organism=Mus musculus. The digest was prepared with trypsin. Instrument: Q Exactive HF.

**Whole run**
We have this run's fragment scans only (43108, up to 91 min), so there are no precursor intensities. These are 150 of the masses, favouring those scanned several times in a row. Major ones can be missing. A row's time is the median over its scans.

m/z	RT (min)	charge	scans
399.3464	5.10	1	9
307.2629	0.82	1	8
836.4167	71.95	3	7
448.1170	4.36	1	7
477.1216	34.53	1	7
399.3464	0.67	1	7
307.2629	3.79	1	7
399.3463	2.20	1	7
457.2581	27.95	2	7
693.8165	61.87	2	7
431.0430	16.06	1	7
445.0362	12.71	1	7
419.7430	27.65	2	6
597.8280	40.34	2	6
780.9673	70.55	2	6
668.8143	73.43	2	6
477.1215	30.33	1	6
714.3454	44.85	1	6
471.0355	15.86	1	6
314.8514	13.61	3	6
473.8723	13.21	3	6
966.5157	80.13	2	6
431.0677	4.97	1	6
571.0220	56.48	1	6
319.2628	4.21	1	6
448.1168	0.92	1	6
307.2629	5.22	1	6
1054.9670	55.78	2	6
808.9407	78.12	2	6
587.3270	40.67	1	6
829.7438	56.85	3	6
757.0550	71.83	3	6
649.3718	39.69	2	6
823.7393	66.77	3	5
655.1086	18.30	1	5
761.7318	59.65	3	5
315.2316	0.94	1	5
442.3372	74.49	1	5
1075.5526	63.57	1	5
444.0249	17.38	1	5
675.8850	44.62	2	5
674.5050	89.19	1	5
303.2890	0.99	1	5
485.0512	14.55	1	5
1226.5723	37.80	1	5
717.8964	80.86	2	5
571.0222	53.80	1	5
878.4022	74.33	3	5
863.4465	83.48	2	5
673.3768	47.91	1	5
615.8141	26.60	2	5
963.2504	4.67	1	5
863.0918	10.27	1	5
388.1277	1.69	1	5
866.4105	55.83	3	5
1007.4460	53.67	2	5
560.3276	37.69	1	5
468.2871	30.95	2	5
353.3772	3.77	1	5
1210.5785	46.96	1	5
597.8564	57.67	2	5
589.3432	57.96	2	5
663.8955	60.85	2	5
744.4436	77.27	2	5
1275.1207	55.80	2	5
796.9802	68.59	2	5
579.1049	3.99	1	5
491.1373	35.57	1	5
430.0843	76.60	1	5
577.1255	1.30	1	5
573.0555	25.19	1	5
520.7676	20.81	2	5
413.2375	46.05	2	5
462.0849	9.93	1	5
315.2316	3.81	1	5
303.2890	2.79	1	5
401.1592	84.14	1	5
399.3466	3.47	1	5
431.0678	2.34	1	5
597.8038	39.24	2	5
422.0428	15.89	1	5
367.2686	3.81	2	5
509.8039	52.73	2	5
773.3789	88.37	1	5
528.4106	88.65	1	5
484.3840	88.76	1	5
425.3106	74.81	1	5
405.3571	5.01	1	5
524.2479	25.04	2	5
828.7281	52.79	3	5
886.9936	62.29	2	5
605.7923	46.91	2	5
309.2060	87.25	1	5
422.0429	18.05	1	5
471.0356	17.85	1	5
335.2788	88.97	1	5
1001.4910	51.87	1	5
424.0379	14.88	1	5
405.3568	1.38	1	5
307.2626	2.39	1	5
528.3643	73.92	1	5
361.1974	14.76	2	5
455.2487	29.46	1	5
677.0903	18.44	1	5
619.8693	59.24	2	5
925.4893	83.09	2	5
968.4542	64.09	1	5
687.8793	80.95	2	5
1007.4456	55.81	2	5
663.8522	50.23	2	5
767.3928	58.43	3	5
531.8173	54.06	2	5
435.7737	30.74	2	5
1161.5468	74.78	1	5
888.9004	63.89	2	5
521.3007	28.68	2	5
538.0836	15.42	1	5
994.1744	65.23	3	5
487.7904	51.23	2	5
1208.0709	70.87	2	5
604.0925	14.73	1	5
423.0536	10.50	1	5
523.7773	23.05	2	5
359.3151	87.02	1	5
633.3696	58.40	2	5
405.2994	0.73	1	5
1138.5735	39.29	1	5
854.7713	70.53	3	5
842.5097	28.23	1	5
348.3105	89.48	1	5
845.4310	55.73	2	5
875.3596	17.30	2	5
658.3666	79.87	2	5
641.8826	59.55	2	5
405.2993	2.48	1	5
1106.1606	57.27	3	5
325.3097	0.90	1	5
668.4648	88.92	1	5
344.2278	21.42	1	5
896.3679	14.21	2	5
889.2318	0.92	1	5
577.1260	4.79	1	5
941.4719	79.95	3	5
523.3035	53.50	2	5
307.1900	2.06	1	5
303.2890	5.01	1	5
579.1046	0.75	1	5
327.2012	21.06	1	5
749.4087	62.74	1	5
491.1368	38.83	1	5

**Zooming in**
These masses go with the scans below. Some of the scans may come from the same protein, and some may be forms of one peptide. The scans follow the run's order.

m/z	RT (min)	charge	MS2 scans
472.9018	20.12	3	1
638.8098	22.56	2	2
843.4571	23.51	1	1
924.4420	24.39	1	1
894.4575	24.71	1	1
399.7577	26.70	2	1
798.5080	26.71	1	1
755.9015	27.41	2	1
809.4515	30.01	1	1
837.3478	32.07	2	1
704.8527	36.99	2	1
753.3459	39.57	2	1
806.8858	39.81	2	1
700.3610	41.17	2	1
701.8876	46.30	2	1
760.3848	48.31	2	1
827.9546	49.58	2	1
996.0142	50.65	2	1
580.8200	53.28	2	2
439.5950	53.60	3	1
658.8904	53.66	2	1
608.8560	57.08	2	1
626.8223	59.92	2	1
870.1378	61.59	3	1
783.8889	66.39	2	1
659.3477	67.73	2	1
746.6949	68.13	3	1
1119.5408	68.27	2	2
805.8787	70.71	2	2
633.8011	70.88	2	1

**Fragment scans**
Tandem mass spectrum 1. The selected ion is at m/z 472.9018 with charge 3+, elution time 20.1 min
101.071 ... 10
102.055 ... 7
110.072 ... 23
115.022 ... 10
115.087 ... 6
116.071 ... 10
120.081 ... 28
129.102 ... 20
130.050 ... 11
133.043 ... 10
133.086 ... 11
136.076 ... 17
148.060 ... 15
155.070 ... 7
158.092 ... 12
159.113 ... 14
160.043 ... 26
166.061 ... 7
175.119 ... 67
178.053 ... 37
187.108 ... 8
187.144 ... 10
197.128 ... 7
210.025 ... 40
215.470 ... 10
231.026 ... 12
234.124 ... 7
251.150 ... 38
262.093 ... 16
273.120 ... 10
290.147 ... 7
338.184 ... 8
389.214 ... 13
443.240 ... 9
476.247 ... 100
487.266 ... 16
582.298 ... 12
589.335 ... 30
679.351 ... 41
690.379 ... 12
Fragment matches:
m/z 175.119: y1
m/z 290.147: y2
m/z 389.214: y3
m/z 476.247: y4
m/z 589.335: y5
m/z 690.379: y6
m/z 251.150: b2
m/z 338.184: b3
m/z 158.092: y1-NH3
m/z 273.120: y2-NH3
m/z 159.113: int SV-CO
m/z 187.108: int SV
m/z 101.071: imm(Q)
m/z 110.072: imm(H)
m/z 133.043: imm(C(cam))
Candidates, best first:
1. LHSTC[Carbamidomethyl]QTISVDR: 99%

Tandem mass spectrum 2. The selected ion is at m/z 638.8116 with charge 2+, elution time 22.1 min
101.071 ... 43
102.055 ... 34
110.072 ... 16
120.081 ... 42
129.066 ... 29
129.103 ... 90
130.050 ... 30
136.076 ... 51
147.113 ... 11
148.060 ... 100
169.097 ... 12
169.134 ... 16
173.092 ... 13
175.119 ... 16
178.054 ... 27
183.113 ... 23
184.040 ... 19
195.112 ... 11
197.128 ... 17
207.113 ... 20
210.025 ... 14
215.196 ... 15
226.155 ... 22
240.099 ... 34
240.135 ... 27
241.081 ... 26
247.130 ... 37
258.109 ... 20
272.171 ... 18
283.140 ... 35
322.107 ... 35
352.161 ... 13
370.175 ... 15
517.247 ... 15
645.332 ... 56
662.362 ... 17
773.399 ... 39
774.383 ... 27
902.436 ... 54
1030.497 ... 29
Fragment matches:
m/z 148.060: y1
m/z 247.130: y2
m/z 226.155: b2
m/z 645.332: b6
m/z 773.399: b7
m/z 902.436: b8
m/z 1030.497: b9
m/z 130.050: y1-H2O
m/z 283.140: int PGQ
m/z 370.175: int PGQS
m/z 101.071: imm(Q)
m/z 102.055: imm(E)
m/z 120.081: imm(F)
Candidates, best first:
1. KPGQSFQEQVE: 99%

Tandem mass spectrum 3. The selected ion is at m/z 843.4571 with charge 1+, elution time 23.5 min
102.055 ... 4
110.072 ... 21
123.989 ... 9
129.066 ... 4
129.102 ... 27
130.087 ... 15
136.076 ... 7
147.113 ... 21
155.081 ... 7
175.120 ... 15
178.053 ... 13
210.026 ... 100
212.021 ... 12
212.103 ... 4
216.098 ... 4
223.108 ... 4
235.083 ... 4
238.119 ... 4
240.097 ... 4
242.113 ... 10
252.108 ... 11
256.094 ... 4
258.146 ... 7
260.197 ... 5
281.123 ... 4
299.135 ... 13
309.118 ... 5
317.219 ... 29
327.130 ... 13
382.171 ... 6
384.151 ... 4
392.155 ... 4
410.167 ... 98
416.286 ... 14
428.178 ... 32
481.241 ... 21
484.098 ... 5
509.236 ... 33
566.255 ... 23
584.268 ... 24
Fragment matches:
m/z 147.113: y1
m/z 260.197: y2
m/z 317.219: y3
m/z 416.286: y4
m/z 256.094: b3
m/z 327.130: b4
m/z 428.178: b5
m/z 584.268: b7
m/z 129.102: y1-H2O
m/z 309.118: b4-H2O
m/z 410.167: b5-H2O
m/z 509.236: b6-H2O
m/z 566.255: b7-H2O
m/z 299.135: a4
m/z 216.098: int GSA
m/z 258.146: int TVG
Candidates, best first:
1. [Gln->pyro-Glu]-QGSATVGLK: 99%

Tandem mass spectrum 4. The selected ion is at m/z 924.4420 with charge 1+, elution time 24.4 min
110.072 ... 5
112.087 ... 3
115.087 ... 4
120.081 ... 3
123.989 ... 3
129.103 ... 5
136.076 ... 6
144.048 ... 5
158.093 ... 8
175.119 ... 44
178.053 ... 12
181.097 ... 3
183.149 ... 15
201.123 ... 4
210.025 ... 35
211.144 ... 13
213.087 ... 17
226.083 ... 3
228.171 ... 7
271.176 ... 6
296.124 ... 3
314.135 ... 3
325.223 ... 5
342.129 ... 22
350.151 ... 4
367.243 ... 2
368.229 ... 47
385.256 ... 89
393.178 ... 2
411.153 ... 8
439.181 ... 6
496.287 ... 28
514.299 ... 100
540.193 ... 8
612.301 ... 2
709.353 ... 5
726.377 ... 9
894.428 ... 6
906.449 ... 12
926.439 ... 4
Fragment matches:
m/z 175.119: y1
m/z 385.256: y3
m/z 514.299: y4
m/z 726.377: y6
m/z 296.124: b3
m/z 411.153: b4
m/z 540.193: b5
m/z 367.243: y3-H2O
m/z 496.287: y4-H2O
m/z 612.301: y5-NH3
m/z 709.353: y6-NH3
m/z 183.149: int PL-CO
m/z 211.144: int PL
m/z 213.087: int PD
m/z 342.129: int PDE
m/z 439.181: int PDEP
m/z 112.087: imm(R-NH3)
Candidates, best first:
1. [Gln->pyro-Glu]-QSPDEPLR: 99%

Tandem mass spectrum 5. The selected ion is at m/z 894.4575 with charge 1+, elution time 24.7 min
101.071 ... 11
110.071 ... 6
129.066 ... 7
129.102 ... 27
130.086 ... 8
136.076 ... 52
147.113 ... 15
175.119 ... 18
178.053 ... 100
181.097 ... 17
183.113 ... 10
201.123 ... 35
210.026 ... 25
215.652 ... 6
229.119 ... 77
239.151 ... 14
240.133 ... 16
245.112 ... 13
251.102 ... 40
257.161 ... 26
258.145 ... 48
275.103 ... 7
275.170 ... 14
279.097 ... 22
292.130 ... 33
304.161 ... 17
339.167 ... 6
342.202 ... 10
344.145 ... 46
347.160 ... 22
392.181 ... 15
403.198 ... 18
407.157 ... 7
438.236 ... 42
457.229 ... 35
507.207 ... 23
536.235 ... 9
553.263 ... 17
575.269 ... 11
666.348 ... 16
Fragment matches:
m/z 147.113: y1
m/z 275.170: y2
m/z 438.236: y3
m/z 553.263: y4
m/z 666.348: y5
m/z 229.119: b2
m/z 342.202: b3
m/z 457.229: b4
m/z 129.102: y1-H2O
m/z 257.161: y2-H2O
m/z 536.235: y4-NH3
m/z 201.123: a2
m/z 344.145: int DID
m/z 392.181: int IDY
m/z 407.157: int DYQ
m/z 507.207: int DIDY
m/z 101.071: imm(Q)
m/z 136.076: imm(Y)
Candidates, best first:
1. IDIDYQK: 99%

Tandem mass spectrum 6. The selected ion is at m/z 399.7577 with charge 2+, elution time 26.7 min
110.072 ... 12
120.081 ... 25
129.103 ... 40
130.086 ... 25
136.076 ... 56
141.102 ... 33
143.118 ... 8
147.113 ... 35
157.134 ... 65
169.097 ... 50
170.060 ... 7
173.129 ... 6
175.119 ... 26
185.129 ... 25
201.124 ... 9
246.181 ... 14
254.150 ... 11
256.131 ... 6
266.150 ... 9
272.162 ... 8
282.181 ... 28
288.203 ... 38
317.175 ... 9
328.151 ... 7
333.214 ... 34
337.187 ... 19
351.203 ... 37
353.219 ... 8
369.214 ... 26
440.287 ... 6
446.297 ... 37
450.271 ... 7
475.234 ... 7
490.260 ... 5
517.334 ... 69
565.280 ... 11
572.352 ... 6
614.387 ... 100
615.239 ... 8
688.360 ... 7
Fragment matches:
m/z 147.113: y1
m/z 246.181: y2
m/z 333.214: y3
m/z 446.297: y4
m/z 517.334: y5
m/z 614.387: y6
m/z 185.129: b2
m/z 282.181: b3
m/z 353.219: b4
m/z 129.103: y1-H2O
m/z 130.086: y1-NH3
m/z 157.134: a2
m/z 141.102: int AP-CO
m/z 169.097: int AP
m/z 173.129: int LS-CO
m/z 201.124: int LS
m/z 254.150: int ALS-H2O
m/z 272.162: int ALS
m/z 369.214: int PALS
Candidates, best first:
1. LAPALSVK: 99%

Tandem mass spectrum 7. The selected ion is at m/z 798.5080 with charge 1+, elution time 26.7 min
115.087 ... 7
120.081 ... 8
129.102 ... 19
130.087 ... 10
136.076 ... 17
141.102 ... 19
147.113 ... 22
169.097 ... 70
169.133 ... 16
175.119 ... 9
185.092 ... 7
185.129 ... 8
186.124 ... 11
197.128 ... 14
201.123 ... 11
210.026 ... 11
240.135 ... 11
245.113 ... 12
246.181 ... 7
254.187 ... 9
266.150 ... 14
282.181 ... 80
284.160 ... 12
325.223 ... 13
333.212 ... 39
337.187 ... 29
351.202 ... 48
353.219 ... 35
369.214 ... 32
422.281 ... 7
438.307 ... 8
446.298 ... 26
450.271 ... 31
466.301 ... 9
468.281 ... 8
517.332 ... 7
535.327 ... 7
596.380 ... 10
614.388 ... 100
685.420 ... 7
The same neutral mass as scan 6, in a different charge state and at about the same time. Recurring here: that scan's b3, b4, y1, y2, y3, y4, y5 and y6.
Fragment matches:
m/z 147.113: y1
m/z 246.181: y2
m/z 333.212: y3
m/z 446.298: y4
m/z 517.332: y5
m/z 614.388: y6
m/z 685.420: y7
m/z 185.129: b2
m/z 282.181: b3
m/z 353.219: b4
m/z 466.301: b5
m/z 129.102: y1-H2O
m/z 596.380: y6-H2O
m/z 535.327: b6-H2O
m/z 254.187: a3
m/z 325.223: a4
m/z 438.307: a5
m/z 141.102: int AP-CO
m/z 169.097: int AP
m/z 201.123: int LS
m/z 240.135: int APA
m/z 369.214: int PALS
m/z 468.281: int PALSV
Candidates, best first:
1. LAPALSVK: 99%

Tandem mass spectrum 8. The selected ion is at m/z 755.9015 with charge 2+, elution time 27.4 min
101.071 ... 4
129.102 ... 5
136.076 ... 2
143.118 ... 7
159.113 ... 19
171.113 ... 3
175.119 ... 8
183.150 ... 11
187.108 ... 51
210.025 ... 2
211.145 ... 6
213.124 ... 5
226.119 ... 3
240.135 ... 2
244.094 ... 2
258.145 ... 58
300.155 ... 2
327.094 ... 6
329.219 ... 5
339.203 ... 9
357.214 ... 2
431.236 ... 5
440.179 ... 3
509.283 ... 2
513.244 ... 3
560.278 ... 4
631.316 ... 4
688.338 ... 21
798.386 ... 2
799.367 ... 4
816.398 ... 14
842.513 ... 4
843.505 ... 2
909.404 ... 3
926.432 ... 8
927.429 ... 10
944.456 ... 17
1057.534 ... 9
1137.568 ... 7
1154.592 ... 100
Fragment matches:
m/z 175.119: y1
m/z 431.236: y3
m/z 560.278: y4
m/z 631.316: y5
m/z 688.338: y6
m/z 816.398: y7
m/z 944.456: y8
m/z 1057.534: y9
m/z 1154.592: y10
m/z 187.108: b2
m/z 258.145: b3
m/z 357.214: b4
m/z 798.386: y7-H2O
m/z 799.367: y7-NH3
m/z 927.429: y8-NH3
m/z 1137.568: y10-NH3
m/z 240.135: b3-H2O
m/z 339.203: b4-H2O
m/z 159.113: a2
m/z 329.219: a4
m/z 143.118: int VA-CO
m/z 171.113: int VA
m/z 183.150: int PL-CO
m/z 211.145: int PL
m/z 101.071: imm(Q)
Candidates, best first:
1. SVAVPLQQGAEQQR: 99%

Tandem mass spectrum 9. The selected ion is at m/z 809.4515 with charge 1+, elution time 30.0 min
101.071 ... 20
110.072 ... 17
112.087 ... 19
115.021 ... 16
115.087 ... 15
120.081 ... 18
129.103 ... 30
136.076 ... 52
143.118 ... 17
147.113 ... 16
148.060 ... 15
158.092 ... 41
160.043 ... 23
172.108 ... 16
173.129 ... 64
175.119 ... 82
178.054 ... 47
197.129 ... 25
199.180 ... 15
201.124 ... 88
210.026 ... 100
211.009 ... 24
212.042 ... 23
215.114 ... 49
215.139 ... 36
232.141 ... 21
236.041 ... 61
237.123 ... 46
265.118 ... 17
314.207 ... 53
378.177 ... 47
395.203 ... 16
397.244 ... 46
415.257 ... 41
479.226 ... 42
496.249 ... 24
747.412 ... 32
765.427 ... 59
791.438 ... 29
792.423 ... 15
Fragment matches:
m/z 175.119: y1
m/z 232.141: y2
m/z 395.203: y3
m/z 496.249: y4
m/z 201.124: b2
m/z 314.207: b3
m/z 415.257: b4
m/z 479.226: y4-NH3
m/z 397.244: b4-H2O
m/z 173.129: a2
m/z 791.438: p-H2O
m/z 792.423: p-NH3
m/z 197.129: int LT-H2O
m/z 215.139: int LT
m/z 237.123: int TY-CO
m/z 265.118: int TY
m/z 112.087: imm(R-NH3)
m/z 136.076: imm(Y)
Candidates, best first:
1. SLLTYGR: 99%

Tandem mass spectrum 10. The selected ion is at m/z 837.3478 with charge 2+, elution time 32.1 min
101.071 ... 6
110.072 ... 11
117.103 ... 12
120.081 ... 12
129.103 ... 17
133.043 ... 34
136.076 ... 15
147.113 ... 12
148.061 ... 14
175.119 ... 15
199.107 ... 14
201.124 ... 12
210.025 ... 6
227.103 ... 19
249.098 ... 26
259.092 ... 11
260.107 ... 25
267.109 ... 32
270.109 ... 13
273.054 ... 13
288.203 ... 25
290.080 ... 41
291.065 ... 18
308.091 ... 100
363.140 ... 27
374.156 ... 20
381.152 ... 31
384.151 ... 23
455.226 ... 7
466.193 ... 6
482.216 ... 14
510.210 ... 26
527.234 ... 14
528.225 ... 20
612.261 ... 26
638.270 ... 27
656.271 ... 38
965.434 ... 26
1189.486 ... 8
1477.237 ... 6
Fragment matches:
m/z 148.061: y1
m/z 308.091: y2
m/z 267.109: b2
m/z 381.152: b3
m/z 528.225: b4
m/z 656.271: b5
m/z 290.080: y2-H2O
m/z 249.098: b2-H2O
m/z 363.140: b3-H2O
m/z 510.210: b4-H2O
m/z 638.270: b5-H2O
m/z 260.107: int VC[Carbamidomethyl]
m/z 270.109: int PGD
m/z 384.151: int PGDN
m/z 527.234: int HNFQ
m/z 612.261: int PGDNVE
m/z 101.071: imm(Q)
m/z 110.072: imm(H)
m/z 120.081: imm(F)
m/z 133.043: imm(C(cam))
Candidates, best first:
1. EHNFQPGDNVEVC[Carbamidomethyl]E: 90%

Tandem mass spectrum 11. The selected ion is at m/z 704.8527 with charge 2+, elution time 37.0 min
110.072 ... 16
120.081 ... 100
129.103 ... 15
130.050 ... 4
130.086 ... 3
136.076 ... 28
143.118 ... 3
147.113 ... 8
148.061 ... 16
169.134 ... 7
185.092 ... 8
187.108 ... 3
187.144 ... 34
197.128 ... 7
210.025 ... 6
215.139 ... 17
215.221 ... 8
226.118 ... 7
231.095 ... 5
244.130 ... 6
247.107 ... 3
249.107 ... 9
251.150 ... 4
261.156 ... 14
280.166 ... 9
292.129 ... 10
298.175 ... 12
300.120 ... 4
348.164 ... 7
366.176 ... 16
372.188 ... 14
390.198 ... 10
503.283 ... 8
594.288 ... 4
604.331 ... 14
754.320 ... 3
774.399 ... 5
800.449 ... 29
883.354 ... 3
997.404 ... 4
Fragment matches:
m/z 147.113: y1
m/z 261.156: y2
m/z 390.198: y3
m/z 503.283: y4
m/z 604.331: y5
m/z 800.449: y7
m/z 292.129: b3
m/z 129.103: y1-H2O
m/z 130.086: y1-NH3
m/z 244.130: y2-NH3
m/z 372.188: y3-H2O
m/z 169.134: int PV-CO
m/z 187.144: int TI-CO
m/z 197.128: int PV
m/z 215.139: int TI
m/z 280.166: int PVT-H2O
m/z 298.175: int PVT
m/z 120.081: imm(F)
Candidates, best first:
1. SGFTTDPVTIENK: 99%

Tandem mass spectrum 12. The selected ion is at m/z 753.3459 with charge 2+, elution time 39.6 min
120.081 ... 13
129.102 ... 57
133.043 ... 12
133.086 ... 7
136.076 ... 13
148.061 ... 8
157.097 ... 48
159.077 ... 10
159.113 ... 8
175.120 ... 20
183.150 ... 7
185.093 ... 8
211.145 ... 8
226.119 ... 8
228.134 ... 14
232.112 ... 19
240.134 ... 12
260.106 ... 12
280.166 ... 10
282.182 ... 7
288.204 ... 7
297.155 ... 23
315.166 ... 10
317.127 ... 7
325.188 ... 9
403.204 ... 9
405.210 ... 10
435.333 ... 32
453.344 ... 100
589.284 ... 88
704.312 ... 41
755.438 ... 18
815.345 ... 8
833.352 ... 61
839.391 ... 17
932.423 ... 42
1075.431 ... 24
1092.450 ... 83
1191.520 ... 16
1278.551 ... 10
Fragment matches:
m/z 175.120: y1
m/z 403.204: y3
m/z 589.284: y4
m/z 704.312: y5
m/z 833.352: y6
m/z 932.423: y7
m/z 1092.450: y8
m/z 1191.520: y9
m/z 1278.551: y10
m/z 157.097: b2
m/z 228.134: b3
m/z 315.166: b4
m/z 815.345: y6-H2O
m/z 1075.431: y8-NH3
m/z 297.155: b4-H2O
m/z 129.102: a2
m/z 159.077: int AS
m/z 232.112: int VC[Carbamidomethyl]-CO
m/z 260.106: int VC[Carbamidomethyl]
m/z 133.043: imm(C(cam))
Candidates, best first:
1. GVASVC[Carbamidomethyl]VEDWNNR: 99%

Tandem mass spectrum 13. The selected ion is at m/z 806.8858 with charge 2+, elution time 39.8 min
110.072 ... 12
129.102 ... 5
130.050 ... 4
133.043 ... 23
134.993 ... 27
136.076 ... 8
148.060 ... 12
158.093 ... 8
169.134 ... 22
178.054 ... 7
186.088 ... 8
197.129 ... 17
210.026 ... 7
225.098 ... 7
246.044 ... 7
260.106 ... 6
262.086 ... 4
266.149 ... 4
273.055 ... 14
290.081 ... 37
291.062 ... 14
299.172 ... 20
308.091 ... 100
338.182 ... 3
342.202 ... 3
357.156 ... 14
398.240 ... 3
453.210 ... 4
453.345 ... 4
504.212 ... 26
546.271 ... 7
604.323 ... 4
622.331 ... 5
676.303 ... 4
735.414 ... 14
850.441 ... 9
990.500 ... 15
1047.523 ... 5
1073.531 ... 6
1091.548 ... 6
Fragment matches:
m/z 148.060: y1
m/z 308.091: y2
m/z 504.212: y4
m/z 186.088: b2
m/z 299.172: b3
m/z 398.240: b4
m/z 622.331: b6
m/z 735.414: b7
m/z 850.441: b8
m/z 130.050: y1-H2O
m/z 290.081: y2-H2O
m/z 604.323: b6-H2O
m/z 990.500: b10-H2O
m/z 1091.548: b11-H2O
m/z 158.093: a2
m/z 169.134: int PV-CO
m/z 197.129: int PV
m/z 225.098: int SH
m/z 260.106: int VC[Carbamidomethyl]
m/z 338.182: int SHL
m/z 357.156: int PVC[Carbamidomethyl]
m/z 453.210: int SHLD
m/z 110.072: imm(H)
m/z 133.043: imm(C(cam))
Candidates, best first:
1. NALVSHLDGTTPVC[Carbamidomethyl]E: 99%

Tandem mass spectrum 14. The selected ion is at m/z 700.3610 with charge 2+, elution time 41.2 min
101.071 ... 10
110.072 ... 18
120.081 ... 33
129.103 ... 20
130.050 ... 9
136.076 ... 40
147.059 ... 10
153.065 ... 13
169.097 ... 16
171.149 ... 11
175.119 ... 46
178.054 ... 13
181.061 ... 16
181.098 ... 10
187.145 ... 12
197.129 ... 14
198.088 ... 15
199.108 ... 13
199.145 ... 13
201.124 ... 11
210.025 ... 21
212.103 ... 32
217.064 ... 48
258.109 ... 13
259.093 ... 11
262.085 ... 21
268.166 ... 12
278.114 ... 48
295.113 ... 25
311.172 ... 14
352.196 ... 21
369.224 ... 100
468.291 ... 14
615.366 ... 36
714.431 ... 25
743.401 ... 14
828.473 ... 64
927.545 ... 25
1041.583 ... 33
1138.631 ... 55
Fragment matches:
m/z 175.119: y1
m/z 369.224: y3
m/z 468.291: y4
m/z 615.366: y5
m/z 714.431: y6
m/z 828.473: y7
m/z 927.545: y8
m/z 1041.583: y9
m/z 1138.631: y10
m/z 262.085: b2
m/z 352.196: y3-NH3
m/z 198.088: b2-CH4SO
m/z 197.129: int VP
m/z 212.103: int NP
m/z 311.172: int PNV
m/z 120.081: imm(F)
Candidates, best first:
1. M[Oxidation]NPNVNVFVPPR: 99%

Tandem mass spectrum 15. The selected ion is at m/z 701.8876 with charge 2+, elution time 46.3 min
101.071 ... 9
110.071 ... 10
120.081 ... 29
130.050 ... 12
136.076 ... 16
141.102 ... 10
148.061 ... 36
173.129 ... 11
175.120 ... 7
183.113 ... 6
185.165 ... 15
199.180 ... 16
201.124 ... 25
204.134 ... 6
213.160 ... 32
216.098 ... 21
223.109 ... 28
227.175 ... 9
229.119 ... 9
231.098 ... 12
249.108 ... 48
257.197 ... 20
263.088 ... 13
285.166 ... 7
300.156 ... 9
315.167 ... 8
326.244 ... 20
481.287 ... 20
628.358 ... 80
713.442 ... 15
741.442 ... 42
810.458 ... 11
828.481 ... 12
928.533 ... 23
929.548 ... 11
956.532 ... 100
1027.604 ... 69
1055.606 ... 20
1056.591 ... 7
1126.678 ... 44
Fragment matches:
m/z 148.061: y1
m/z 249.108: y2
m/z 285.166: b2
m/z 481.287: b4
m/z 628.358: b5
m/z 741.442: b6
m/z 828.481: b7
m/z 956.532: b8
m/z 1055.606: b9
m/z 130.050: y1-H2O
m/z 231.098: y2-H2O
m/z 810.458: b7-H2O
m/z 713.442: a6
m/z 928.533: a8
m/z 1027.604: a9
m/z 173.129: int IS-CO
m/z 183.113: int IS-H2O
m/z 201.124: int IS
m/z 216.098: int SQ
m/z 315.167: int SQV
m/z 101.071: imm(Q)
m/z 120.081: imm(F)
Candidates, best first:
1. RQPVFISQVVTE: 99%

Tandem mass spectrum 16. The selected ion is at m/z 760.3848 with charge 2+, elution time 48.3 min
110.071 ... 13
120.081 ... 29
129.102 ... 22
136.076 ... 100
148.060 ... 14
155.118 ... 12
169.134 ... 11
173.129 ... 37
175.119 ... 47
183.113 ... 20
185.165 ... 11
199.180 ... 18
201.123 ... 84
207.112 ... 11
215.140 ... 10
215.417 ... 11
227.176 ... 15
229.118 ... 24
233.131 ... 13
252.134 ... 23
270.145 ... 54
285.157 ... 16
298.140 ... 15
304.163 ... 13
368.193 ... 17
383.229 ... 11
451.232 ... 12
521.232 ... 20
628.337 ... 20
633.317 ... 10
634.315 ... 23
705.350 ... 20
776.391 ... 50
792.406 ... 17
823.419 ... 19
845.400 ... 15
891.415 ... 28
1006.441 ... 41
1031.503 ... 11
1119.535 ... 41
Fragment matches:
m/z 175.119: y1
m/z 521.232: y5
m/z 634.315: y6
m/z 705.350: y7
m/z 776.391: y8
m/z 891.415: y9
m/z 1006.441: y10
m/z 1119.535: y11
m/z 201.123: b2
m/z 183.113: b2-H2O
m/z 270.145: b3-H2O
m/z 383.229: b4-H2O
m/z 173.129: a2
m/z 199.180: int IL-CO
m/z 227.176: int IL
m/z 229.118: int LD
Candidates, best first:
1. LSSILDDAALSGSDR: 99%

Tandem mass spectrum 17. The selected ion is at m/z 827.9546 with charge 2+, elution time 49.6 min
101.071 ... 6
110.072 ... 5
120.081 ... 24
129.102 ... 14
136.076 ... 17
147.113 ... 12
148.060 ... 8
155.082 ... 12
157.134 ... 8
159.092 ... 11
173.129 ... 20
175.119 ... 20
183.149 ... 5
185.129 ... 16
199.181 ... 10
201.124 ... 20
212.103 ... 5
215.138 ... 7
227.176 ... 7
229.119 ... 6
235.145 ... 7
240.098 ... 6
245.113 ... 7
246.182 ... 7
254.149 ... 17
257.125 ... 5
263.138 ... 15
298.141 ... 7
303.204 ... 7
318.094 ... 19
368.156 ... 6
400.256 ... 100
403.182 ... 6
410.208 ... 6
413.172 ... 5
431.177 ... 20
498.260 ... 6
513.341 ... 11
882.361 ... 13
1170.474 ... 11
Fragment matches:
m/z 147.113: y1
m/z 246.182: y2
m/z 303.204: y3
m/z 400.256: y4
m/z 513.341: y5
m/z 201.124: b2
m/z 431.177: b4
m/z 129.102: y1-H2O
m/z 298.141: b3-H2O
m/z 413.172: b4-H2O
m/z 173.129: a2
m/z 403.182: a4
m/z 155.082: int PG
m/z 199.181: int LL-CO
m/z 215.138: int IT
m/z 227.176: int LL
m/z 229.119: int DI
m/z 254.149: int PGV
m/z 257.125: int QQ
m/z 318.094: int SDD
m/z 101.071: imm(Q)
Candidates, best first:
1. LSDDITQQQLLPGVK: 99%

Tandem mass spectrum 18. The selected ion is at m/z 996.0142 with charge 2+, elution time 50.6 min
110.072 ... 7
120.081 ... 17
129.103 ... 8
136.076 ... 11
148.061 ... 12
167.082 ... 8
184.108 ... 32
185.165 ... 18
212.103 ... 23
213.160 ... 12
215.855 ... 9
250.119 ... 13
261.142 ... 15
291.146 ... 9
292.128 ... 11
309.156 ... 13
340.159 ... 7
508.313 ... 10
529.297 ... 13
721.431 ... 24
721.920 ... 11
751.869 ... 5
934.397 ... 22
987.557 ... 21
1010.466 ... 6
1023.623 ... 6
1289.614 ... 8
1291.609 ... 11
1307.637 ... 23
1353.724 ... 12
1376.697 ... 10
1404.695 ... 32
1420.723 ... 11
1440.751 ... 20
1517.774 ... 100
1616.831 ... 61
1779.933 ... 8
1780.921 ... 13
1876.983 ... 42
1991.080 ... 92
Fragment matches:
m/z 148.061: y1
m/z 261.142: y2
m/z 1023.623: y9
m/z 1779.933: y16
m/z 1876.983: y17
m/z 212.103: b2
m/z 309.156: b3
m/z 291.146: b3-H2O
m/z 292.128: b3-NH3
m/z 184.108: a2
m/z 508.313: int PPSLL
Candidates, best first:
1. NPPNQSSNERPPSLLVIE: 90%

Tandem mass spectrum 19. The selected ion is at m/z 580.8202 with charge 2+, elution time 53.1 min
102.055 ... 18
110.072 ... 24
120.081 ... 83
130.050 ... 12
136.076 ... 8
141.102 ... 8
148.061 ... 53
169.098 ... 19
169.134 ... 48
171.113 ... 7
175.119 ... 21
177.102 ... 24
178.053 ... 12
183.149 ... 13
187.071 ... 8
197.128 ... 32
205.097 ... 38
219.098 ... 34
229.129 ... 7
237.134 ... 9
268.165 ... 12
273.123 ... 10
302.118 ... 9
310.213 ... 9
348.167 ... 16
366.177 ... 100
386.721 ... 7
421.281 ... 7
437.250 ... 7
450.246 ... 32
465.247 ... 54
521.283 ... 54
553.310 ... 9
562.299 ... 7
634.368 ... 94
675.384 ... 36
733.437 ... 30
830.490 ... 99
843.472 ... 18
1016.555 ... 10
Fragment matches:
m/z 148.061: y1
m/z 219.098: y2
m/z 366.177: b3
m/z 465.247: b4
m/z 562.299: b5
m/z 675.384: b6
m/z 386.721: b7^2
m/z 843.472: b8
m/z 130.050: y1-H2O
m/z 348.167: b3-H2O
m/z 437.250: a4
m/z 268.165: int PAV
m/z 310.213: int VPI
m/z 102.055: imm(E)
m/z 110.072: imm(H)
Candidates, best first:
1. DLHVPIPAVAE: 99%

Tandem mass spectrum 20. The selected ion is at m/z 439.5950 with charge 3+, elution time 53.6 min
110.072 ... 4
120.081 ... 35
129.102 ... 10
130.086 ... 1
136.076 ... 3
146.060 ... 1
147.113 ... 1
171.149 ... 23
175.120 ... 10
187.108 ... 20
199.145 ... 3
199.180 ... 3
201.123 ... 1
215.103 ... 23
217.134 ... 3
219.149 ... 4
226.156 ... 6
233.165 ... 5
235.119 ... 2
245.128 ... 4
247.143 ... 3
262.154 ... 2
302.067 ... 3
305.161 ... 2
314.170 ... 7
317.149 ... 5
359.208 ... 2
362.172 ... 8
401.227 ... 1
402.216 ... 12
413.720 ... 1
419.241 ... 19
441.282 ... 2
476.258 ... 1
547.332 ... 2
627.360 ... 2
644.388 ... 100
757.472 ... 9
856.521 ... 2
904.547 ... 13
Fragment matches:
m/z 175.120: y1
m/z 419.241: y3
m/z 547.332: y4
m/z 644.388: y5
m/z 757.472: y6
m/z 904.547: y7
m/z 199.145: b2
m/z 314.170: b3
m/z 305.161: y2-NH3
m/z 401.227: y3-H2O
m/z 402.216: y3-NH3
m/z 627.360: y5-NH3
m/z 171.149: a2
m/z 187.108: int VD-CO
m/z 215.103: int VD
m/z 217.134: int PF-CO
m/z 219.149: int VF-CO
m/z 226.156: int PK
m/z 245.128: int PF
m/z 247.143: int VF
m/z 362.172: int DVF
m/z 120.081: imm(F)
Candidates, best first:
1. VVDVFIPKPFR: 99%

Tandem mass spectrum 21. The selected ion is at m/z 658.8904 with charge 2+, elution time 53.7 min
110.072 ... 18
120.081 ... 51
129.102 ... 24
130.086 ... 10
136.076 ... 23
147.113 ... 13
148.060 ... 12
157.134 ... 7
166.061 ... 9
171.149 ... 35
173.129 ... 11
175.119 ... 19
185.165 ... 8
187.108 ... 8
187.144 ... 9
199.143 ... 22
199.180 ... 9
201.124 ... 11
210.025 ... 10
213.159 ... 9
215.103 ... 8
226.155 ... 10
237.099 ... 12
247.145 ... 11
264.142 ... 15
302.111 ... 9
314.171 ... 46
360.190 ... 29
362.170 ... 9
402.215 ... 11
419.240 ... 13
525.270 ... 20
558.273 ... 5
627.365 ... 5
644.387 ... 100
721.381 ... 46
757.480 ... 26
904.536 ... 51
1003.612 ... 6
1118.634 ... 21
The same neutral mass as scan 20, in a different charge state and at about the same time. Recurring here: scan 20's b2, b3, y1, y3, y5, y6 and y7.
Fragment matches:
m/z 175.119: y1
m/z 419.240: y3
m/z 644.387: y5
m/z 757.480: y6
m/z 904.536: y7
m/z 1003.612: y8
m/z 1118.634: y9
m/z 199.143: b2
m/z 314.171: b3
m/z 402.215: y3-NH3
m/z 627.365: y5-NH3
m/z 171.149: a2
m/z 187.108: int VD-CO
m/z 215.103: int VD
m/z 226.155: int PK
m/z 247.145: int VF
m/z 362.170: int DVF
m/z 120.081: imm(F)
Candidates, best first:
1. VVDVFIPKPFR: 99%

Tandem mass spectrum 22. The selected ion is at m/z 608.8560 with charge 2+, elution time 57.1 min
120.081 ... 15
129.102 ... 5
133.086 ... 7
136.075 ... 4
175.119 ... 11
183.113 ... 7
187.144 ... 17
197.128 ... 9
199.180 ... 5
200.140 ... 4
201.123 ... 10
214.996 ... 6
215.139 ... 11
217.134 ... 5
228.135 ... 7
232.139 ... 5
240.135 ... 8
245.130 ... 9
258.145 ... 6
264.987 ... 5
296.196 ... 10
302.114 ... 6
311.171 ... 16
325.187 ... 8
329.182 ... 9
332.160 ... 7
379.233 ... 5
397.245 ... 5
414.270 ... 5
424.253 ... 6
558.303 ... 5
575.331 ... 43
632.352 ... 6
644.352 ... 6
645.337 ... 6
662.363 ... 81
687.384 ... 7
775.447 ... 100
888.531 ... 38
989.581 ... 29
Fragment matches:
m/z 175.119: y1
m/z 232.139: y2
m/z 575.331: y5
m/z 662.363: y6
m/z 775.447: y7
m/z 888.531: y8
m/z 989.581: y9
m/z 228.135: b3
m/z 329.182: b4
m/z 558.303: y5-NH3
m/z 644.352: y6-H2O
m/z 645.337: y6-NH3
m/z 311.171: b4-H2O
m/z 424.253: b5-H2O
m/z 200.140: a3
m/z 183.113: int VT-H2O
m/z 187.144: int TL-CO
m/z 197.128: int TL-H2O
m/z 201.123: int VT
m/z 215.139: int TL
m/z 217.134: int PF-CO
m/z 240.135: int GVT-H2O
m/z 245.130: int PF
m/z 258.145: int GVT
m/z 332.160: int SPF
m/z 120.081: imm(F)
Candidates, best first:
1. AGVTLISPFVGR: 99%

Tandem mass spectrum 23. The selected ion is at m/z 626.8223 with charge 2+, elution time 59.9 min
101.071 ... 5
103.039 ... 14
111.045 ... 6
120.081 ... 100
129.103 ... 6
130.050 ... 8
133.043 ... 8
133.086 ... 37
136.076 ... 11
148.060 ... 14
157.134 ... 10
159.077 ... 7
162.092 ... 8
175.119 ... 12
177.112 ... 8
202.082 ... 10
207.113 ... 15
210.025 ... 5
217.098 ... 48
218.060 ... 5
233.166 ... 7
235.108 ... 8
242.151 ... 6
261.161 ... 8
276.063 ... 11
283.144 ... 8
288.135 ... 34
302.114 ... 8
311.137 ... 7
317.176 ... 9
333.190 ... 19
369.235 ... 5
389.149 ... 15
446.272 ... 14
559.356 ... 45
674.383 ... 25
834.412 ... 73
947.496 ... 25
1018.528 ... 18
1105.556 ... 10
Fragment matches:
m/z 175.119: y1
m/z 333.190: y3
m/z 446.272: y4
m/z 559.356: y5
m/z 674.383: y6
m/z 834.412: y7
m/z 947.496: y8
m/z 1018.528: y9
m/z 1105.556: y10
m/z 235.108: b2
m/z 217.098: b2-H2O
m/z 288.135: b3-H2O
m/z 207.113: a2
m/z 159.077: int SA
m/z 276.063: int C[Carbamidomethyl]D
m/z 389.149: int LC[Carbamidomethyl]D
m/z 120.081: imm(F)
m/z 133.043: imm(C(cam))
Candidates, best first:
1. FSALC[Carbamidomethyl]DLLGTR: 99%

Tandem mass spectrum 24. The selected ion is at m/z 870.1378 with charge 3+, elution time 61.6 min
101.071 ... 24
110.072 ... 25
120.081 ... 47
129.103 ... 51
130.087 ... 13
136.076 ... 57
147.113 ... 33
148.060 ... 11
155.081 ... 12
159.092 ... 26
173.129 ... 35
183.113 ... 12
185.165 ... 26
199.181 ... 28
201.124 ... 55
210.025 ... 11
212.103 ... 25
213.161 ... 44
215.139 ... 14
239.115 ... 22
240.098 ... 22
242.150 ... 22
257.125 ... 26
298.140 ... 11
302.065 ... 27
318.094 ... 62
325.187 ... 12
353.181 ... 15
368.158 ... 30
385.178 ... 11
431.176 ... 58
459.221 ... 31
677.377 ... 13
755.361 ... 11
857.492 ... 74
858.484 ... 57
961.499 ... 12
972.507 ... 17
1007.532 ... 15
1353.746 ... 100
Compared with scan 17, this peptide measures about 953.50 Da heavier. Shared peaks include scan 17's b2, b4 and y1. Moved by the same mass: scan 17's y4 to 1353.746 (y12 here).
Fragment matches:
m/z 147.113: y1
m/z 857.492: y7
m/z 972.507: y8
m/z 1353.746: y12
m/z 677.377: y12^2
m/z 201.124: b2
m/z 431.176: b4
m/z 129.103: y1-H2O
m/z 130.087: y1-NH3
m/z 183.113: b2-H2O
m/z 298.140: b3-H2O
m/z 755.361: b7-H2O
m/z 173.129: a2
m/z 318.094: int SDD
m/z 325.187: int PNL
m/z 101.071: imm(Q)
m/z 159.092: imm(W)
Candidates, best first:
1. LSDDITQQQLLPGVKDPNLWTVK: 90%

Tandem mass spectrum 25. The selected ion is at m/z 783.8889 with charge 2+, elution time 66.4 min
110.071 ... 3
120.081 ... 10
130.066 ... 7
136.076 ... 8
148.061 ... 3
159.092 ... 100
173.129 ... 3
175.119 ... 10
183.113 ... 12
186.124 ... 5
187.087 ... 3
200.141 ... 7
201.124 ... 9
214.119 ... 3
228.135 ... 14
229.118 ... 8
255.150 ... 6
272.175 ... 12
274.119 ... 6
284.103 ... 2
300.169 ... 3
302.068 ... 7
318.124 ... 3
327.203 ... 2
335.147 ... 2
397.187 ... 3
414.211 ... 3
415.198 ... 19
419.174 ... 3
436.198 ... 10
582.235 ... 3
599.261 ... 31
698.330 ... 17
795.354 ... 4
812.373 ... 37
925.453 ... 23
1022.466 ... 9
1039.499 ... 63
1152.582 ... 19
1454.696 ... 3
Fragment matches:
m/z 175.119: y1
m/z 335.147: y2
m/z 436.198: y3
m/z 599.261: y4
m/z 698.330: y5
m/z 812.373: y6
m/z 925.453: y7
m/z 1039.499: y8
m/z 1152.582: y9
m/z 229.118: b2
m/z 415.198: b3
m/z 318.124: y2-NH3
m/z 419.174: y3-NH3
m/z 582.235: y4-NH3
m/z 795.354: y6-NH3
m/z 1022.466: y8-NH3
m/z 397.187: b3-H2O
m/z 201.124: a2
m/z 186.124: int NV-CO
m/z 200.141: int LN-CO
m/z 214.119: int NV
m/z 228.135: int LN
m/z 272.175: int WL-CO
m/z 300.169: int WL
m/z 327.203: int LNV
m/z 414.211: int WLN
m/z 136.076: imm(Y)
m/z 159.092: imm(W)
Candidates, best first:
1. IDWLNLNVYTC[Carbamidomethyl]R: 99%

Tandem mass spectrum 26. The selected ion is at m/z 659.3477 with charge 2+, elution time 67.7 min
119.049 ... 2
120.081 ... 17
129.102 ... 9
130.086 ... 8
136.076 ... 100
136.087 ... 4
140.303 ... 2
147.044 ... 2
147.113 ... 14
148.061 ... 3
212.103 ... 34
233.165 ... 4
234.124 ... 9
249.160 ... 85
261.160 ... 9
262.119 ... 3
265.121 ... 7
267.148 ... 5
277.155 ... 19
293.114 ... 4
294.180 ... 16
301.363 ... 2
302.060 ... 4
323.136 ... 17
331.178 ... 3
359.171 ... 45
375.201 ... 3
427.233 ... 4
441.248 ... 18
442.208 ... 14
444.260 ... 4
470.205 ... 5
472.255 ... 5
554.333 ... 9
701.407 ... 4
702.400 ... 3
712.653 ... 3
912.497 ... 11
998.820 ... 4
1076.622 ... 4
Fragment matches:
m/z 147.113: y1
m/z 294.180: y2
m/z 441.248: y3
m/z 554.333: y4
m/z 701.407: y5
m/z 912.497: y7
m/z 277.155: b2
m/z 129.102: y1-H2O
m/z 130.086: y1-NH3
m/z 249.160: a2
m/z 212.103: int PN
m/z 233.165: int FI-CO
m/z 234.124: int NF-CO
m/z 261.160: int FI
m/z 262.119: int NF
m/z 293.114: int YE
m/z 359.171: int PNF
m/z 375.201: int NFI
m/z 472.255: int PNFI
m/z 120.081: imm(F)
m/z 136.076: imm(Y)
Candidates, best first:
1. IYEPNFIFFK: 99%

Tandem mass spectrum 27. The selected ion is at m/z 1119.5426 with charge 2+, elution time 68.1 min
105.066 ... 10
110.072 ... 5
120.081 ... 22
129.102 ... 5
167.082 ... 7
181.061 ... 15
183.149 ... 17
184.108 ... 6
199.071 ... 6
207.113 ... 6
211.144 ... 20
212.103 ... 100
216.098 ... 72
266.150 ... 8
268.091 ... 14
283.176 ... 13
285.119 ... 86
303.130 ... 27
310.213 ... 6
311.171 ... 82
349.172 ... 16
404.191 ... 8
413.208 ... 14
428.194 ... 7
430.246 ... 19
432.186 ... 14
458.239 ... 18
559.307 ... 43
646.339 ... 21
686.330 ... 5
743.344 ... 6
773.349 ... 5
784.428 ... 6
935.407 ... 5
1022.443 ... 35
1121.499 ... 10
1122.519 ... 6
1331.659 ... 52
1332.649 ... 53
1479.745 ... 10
Fragment matches:
m/z 349.172: y3
m/z 559.307: y5
m/z 646.339: y6
m/z 935.407: y8
m/z 1022.443: y9
m/z 1121.499: y10
m/z 1331.659: y12
m/z 216.098: b2
m/z 303.130: b3
m/z 129.102: y1-H2O
m/z 199.071: b2-NH3
m/z 285.119: b3-H2O
m/z 432.186: b4-H2O
m/z 743.344: b7-NH3
m/z 183.149: int PL-CO
m/z 184.108: int PN-CO
m/z 211.144: int PL
m/z 212.103: int PN
m/z 310.213: int PLV
m/z 311.171: int PNV
m/z 458.239: int FPNV
m/z 120.081: imm(F)
Candidates, best first:
1. SQSFPNVFPLVSC[Carbamidomethyl]ESPLSDK: 90%

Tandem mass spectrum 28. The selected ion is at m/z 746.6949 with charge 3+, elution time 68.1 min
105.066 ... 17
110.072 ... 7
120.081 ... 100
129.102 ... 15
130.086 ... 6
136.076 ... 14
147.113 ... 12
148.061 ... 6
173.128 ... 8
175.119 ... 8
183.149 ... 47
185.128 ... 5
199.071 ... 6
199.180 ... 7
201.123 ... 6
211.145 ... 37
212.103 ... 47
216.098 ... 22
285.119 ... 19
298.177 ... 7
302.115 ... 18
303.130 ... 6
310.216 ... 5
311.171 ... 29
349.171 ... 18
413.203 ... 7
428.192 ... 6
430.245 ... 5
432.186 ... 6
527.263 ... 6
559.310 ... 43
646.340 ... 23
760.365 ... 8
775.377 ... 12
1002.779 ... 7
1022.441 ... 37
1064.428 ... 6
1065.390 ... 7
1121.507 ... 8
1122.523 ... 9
Same neutral mass as scan 27, at another charge and at about the same time. Shared peaks include scan 27's b2, b3, y3, y5, y6, y9 and y10.
Fragment matches:
m/z 147.113: y1
m/z 349.171: y3
m/z 559.310: y5
m/z 646.340: y6
m/z 775.377: y7
m/z 1022.441: y9
m/z 1121.507: y10
m/z 216.098: b2
m/z 303.130: b3
m/z 760.365: b7
m/z 129.102: y1-H2O
m/z 130.086: y1-NH3
m/z 199.071: b2-NH3
m/z 285.119: b3-H2O
m/z 432.186: b4-H2O
m/z 173.128: int LS-CO
m/z 183.149: int PL-CO
m/z 201.123: int LS
m/z 211.145: int PL
m/z 212.103: int PN
m/z 298.177: int SPL
m/z 311.171: int PNV
m/z 413.203: int PLSD
m/z 120.081: imm(F)
Candidates, best first:
1. SQSFPNVFPLVSC[Carbamidomethyl]ESPLSDK: 99%

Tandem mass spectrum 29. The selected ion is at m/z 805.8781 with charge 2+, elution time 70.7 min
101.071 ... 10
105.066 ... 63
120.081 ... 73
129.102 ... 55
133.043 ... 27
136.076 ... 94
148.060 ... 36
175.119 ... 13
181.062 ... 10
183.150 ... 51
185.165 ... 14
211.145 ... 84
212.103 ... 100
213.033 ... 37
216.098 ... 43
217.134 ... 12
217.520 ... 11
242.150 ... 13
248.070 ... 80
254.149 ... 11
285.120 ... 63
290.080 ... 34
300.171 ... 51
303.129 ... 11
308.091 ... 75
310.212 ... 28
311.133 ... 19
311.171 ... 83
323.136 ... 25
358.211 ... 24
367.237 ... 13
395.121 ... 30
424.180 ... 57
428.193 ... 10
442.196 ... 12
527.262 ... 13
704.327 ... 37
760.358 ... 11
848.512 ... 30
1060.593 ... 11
Compared with scan 28, the neutral mass is about 627.32 Da lighter. Shared peaks include that scan's b2, b3 and b7. Shifted by that mass: that scan's y7 to 148.060 (y1 here), y9 to 395.121 (y3 here).
Fragment matches:
m/z 148.060: y1
m/z 308.091: y2
m/z 395.121: y3
m/z 704.327: y6
m/z 216.098: b2
m/z 303.129: b3
m/z 760.358: b7
m/z 290.080: y2-H2O
m/z 285.120: b3-H2O
m/z 310.212: int PLV
m/z 311.171: int PNV
m/z 358.211: int FPL
m/z 101.071: imm(Q)
m/z 120.081: imm(F)
m/z 133.043: imm(C(cam))
Candidates, best first:
1. SQSFPNVFPLVSC[Carbamidomethyl]E: 99%

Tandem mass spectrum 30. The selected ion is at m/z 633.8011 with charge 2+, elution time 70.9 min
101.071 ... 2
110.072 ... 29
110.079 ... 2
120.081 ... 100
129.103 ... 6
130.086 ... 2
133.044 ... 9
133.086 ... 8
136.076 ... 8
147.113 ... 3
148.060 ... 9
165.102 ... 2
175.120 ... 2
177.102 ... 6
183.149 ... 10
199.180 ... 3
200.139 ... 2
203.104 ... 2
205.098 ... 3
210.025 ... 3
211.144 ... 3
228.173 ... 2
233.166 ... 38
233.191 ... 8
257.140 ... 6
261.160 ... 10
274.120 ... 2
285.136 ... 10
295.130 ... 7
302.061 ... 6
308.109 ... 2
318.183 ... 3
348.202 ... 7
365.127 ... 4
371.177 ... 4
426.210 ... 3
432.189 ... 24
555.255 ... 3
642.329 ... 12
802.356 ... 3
Fragment matches:
m/z 148.060: y1
m/z 295.130: y2
m/z 432.189: y3
m/z 642.329: y5
m/z 802.356: y6
m/z 261.160: b2
m/z 318.183: b3
m/z 233.166: a2
m/z 177.102: int FG-CO
m/z 183.149: int PL-CO
m/z 205.098: int FG
m/z 211.144: int PL
m/z 257.140: int HF-CO
m/z 285.136: int HF
m/z 308.109: int FC[Carbamidomethyl]
m/z 348.202: int PLH
m/z 365.127: int GFC[Carbamidomethyl]
m/z 371.177: int C[Carbamidomethyl]PL
m/z 110.072: imm(H)
m/z 120.081: imm(F)
m/z 133.044: imm(C(cam))
Candidates, best first:
1. LFGFC[Carbamidomethyl]PLHFE: 99%

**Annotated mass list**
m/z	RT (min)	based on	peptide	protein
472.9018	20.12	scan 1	LHSTC[Carbamidomethyl]QTISVDR	Supt5h
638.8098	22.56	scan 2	KPGQSFQEQVE	U2surp
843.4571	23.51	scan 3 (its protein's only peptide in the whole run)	[Gln->pyro-Glu]-QGSATVGLK	Psma1 (rests on one peptide)
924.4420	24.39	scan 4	[Gln->pyro-Glu]-QSPDEPLR	Tardbp
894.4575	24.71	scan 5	IDIDYQK	Sf3b2
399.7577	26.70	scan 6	LAPALSVK	Taldo1
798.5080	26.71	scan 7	LAPALSVK	Taldo1
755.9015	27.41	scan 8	SVAVPLQQGAEQQR	Sec31a
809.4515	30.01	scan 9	SLLTYGR	Uqcrc1
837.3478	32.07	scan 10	EHNFQPGDNVEVC[Carbamidomethyl]E	Supt5h
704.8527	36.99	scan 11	SGFTTDPVTIENK	Ighm
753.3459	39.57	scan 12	GVASVC[Carbamidomethyl]VEDWNNR	Ighm
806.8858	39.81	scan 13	NALVSHLDGTTPVC[Carbamidomethyl]E	Uqcrc1
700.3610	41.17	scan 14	M[Oxidation]NPNVNVFVPPR	Ighm
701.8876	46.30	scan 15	RQPVFISQVVTE	Sec31a
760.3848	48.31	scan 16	LSSILDDAALSGSDR	Ncapd2
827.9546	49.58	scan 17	LSDDITQQQLLPGVK	Supt5h
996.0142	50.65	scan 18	NPPNQSSNERPPSLLVIE	U2surp
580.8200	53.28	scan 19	DLHVPIPAVAE	Ighm
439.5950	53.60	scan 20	VVDVFIPKPFR	Tardbp
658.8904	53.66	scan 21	VVDVFIPKPFR	Tardbp
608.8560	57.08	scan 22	AGVTLISPFVGR	Taldo1
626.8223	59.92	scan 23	FSALC[Carbamidomethyl]DLLGTR	Sec31a
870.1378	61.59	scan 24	LSDDITQQQLLPGVKDPNLWTVK	Supt5h
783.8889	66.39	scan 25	IDWLNLNVYTC[Carbamidomethyl]R	Ighm
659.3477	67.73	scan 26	IYEPNFIFFK	Sf3b2
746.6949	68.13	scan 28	SQSFPNVFPLVSC[Carbamidomethyl]ESPLSDK	Ighm
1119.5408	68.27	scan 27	SQSFPNVFPLVSC[Carbamidomethyl]ESPLSDK	Ighm
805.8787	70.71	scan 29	SQSFPNVFPLVSC[Carbamidomethyl]E	Ighm
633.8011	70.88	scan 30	LFGFC[Carbamidomethyl]PLHFE	Mrc1

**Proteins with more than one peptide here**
- Scans 1, 10, 17 and 24: 4 peptides of Transcription elongation factor SPT5 (Supt5h, O55201). These scans cover residues 159-181, 415-428 and 730-741 of its 1082 residues.
- Scans 2 and 18: 2 peptides of U2 snRNP-associated SURP motif-containing protein (U2surp, Q6NV83). These scans cover residues 169-186 and 866-876 of its 1029 residues.
- Scans 4, 20 and 21: 2 peptides of TAR DNA-binding protein 43 (Tardbp, Q921F2). These scans cover residues 182-189 and 217-227 of its 414 residues.
- Scans 5 and 26: 2 peptides of Splicing factor 3B subunit 2 (Sf3b2, Q3UJB0). These scans cover residues 361-370 and 547-553 of its 878 residues.
- Scans 6, 7 and 22: 2 peptides of Transaldolase (Taldo1, Q93092). These scans cover residues 181-192 and 270-277 of its 337 residues.
- Scans 8, 15 and 23: 3 peptides of Protein transport protein Sec31A (Sec31a, Q3UPL0). These scans cover residues 409-434 and 664-674 of its 1230 residues.
- Scans 9 and 13: 2 peptides of Cytochrome b-c1 complex subunit 1, mitochondrial (Uqcrc1, Q9CZ13). These scans cover residues 397-411 and 416-422 of its 480 residues.
- Scans 11, 12, 14, 19, 25, 27, 28 and 29: 7 peptides of Immunoglobulin heavy constant mu (Ighm, P01872). These scans cover residues 1-20, 98-120, 158-170, 188-199 and 287-299 of its 454 residues.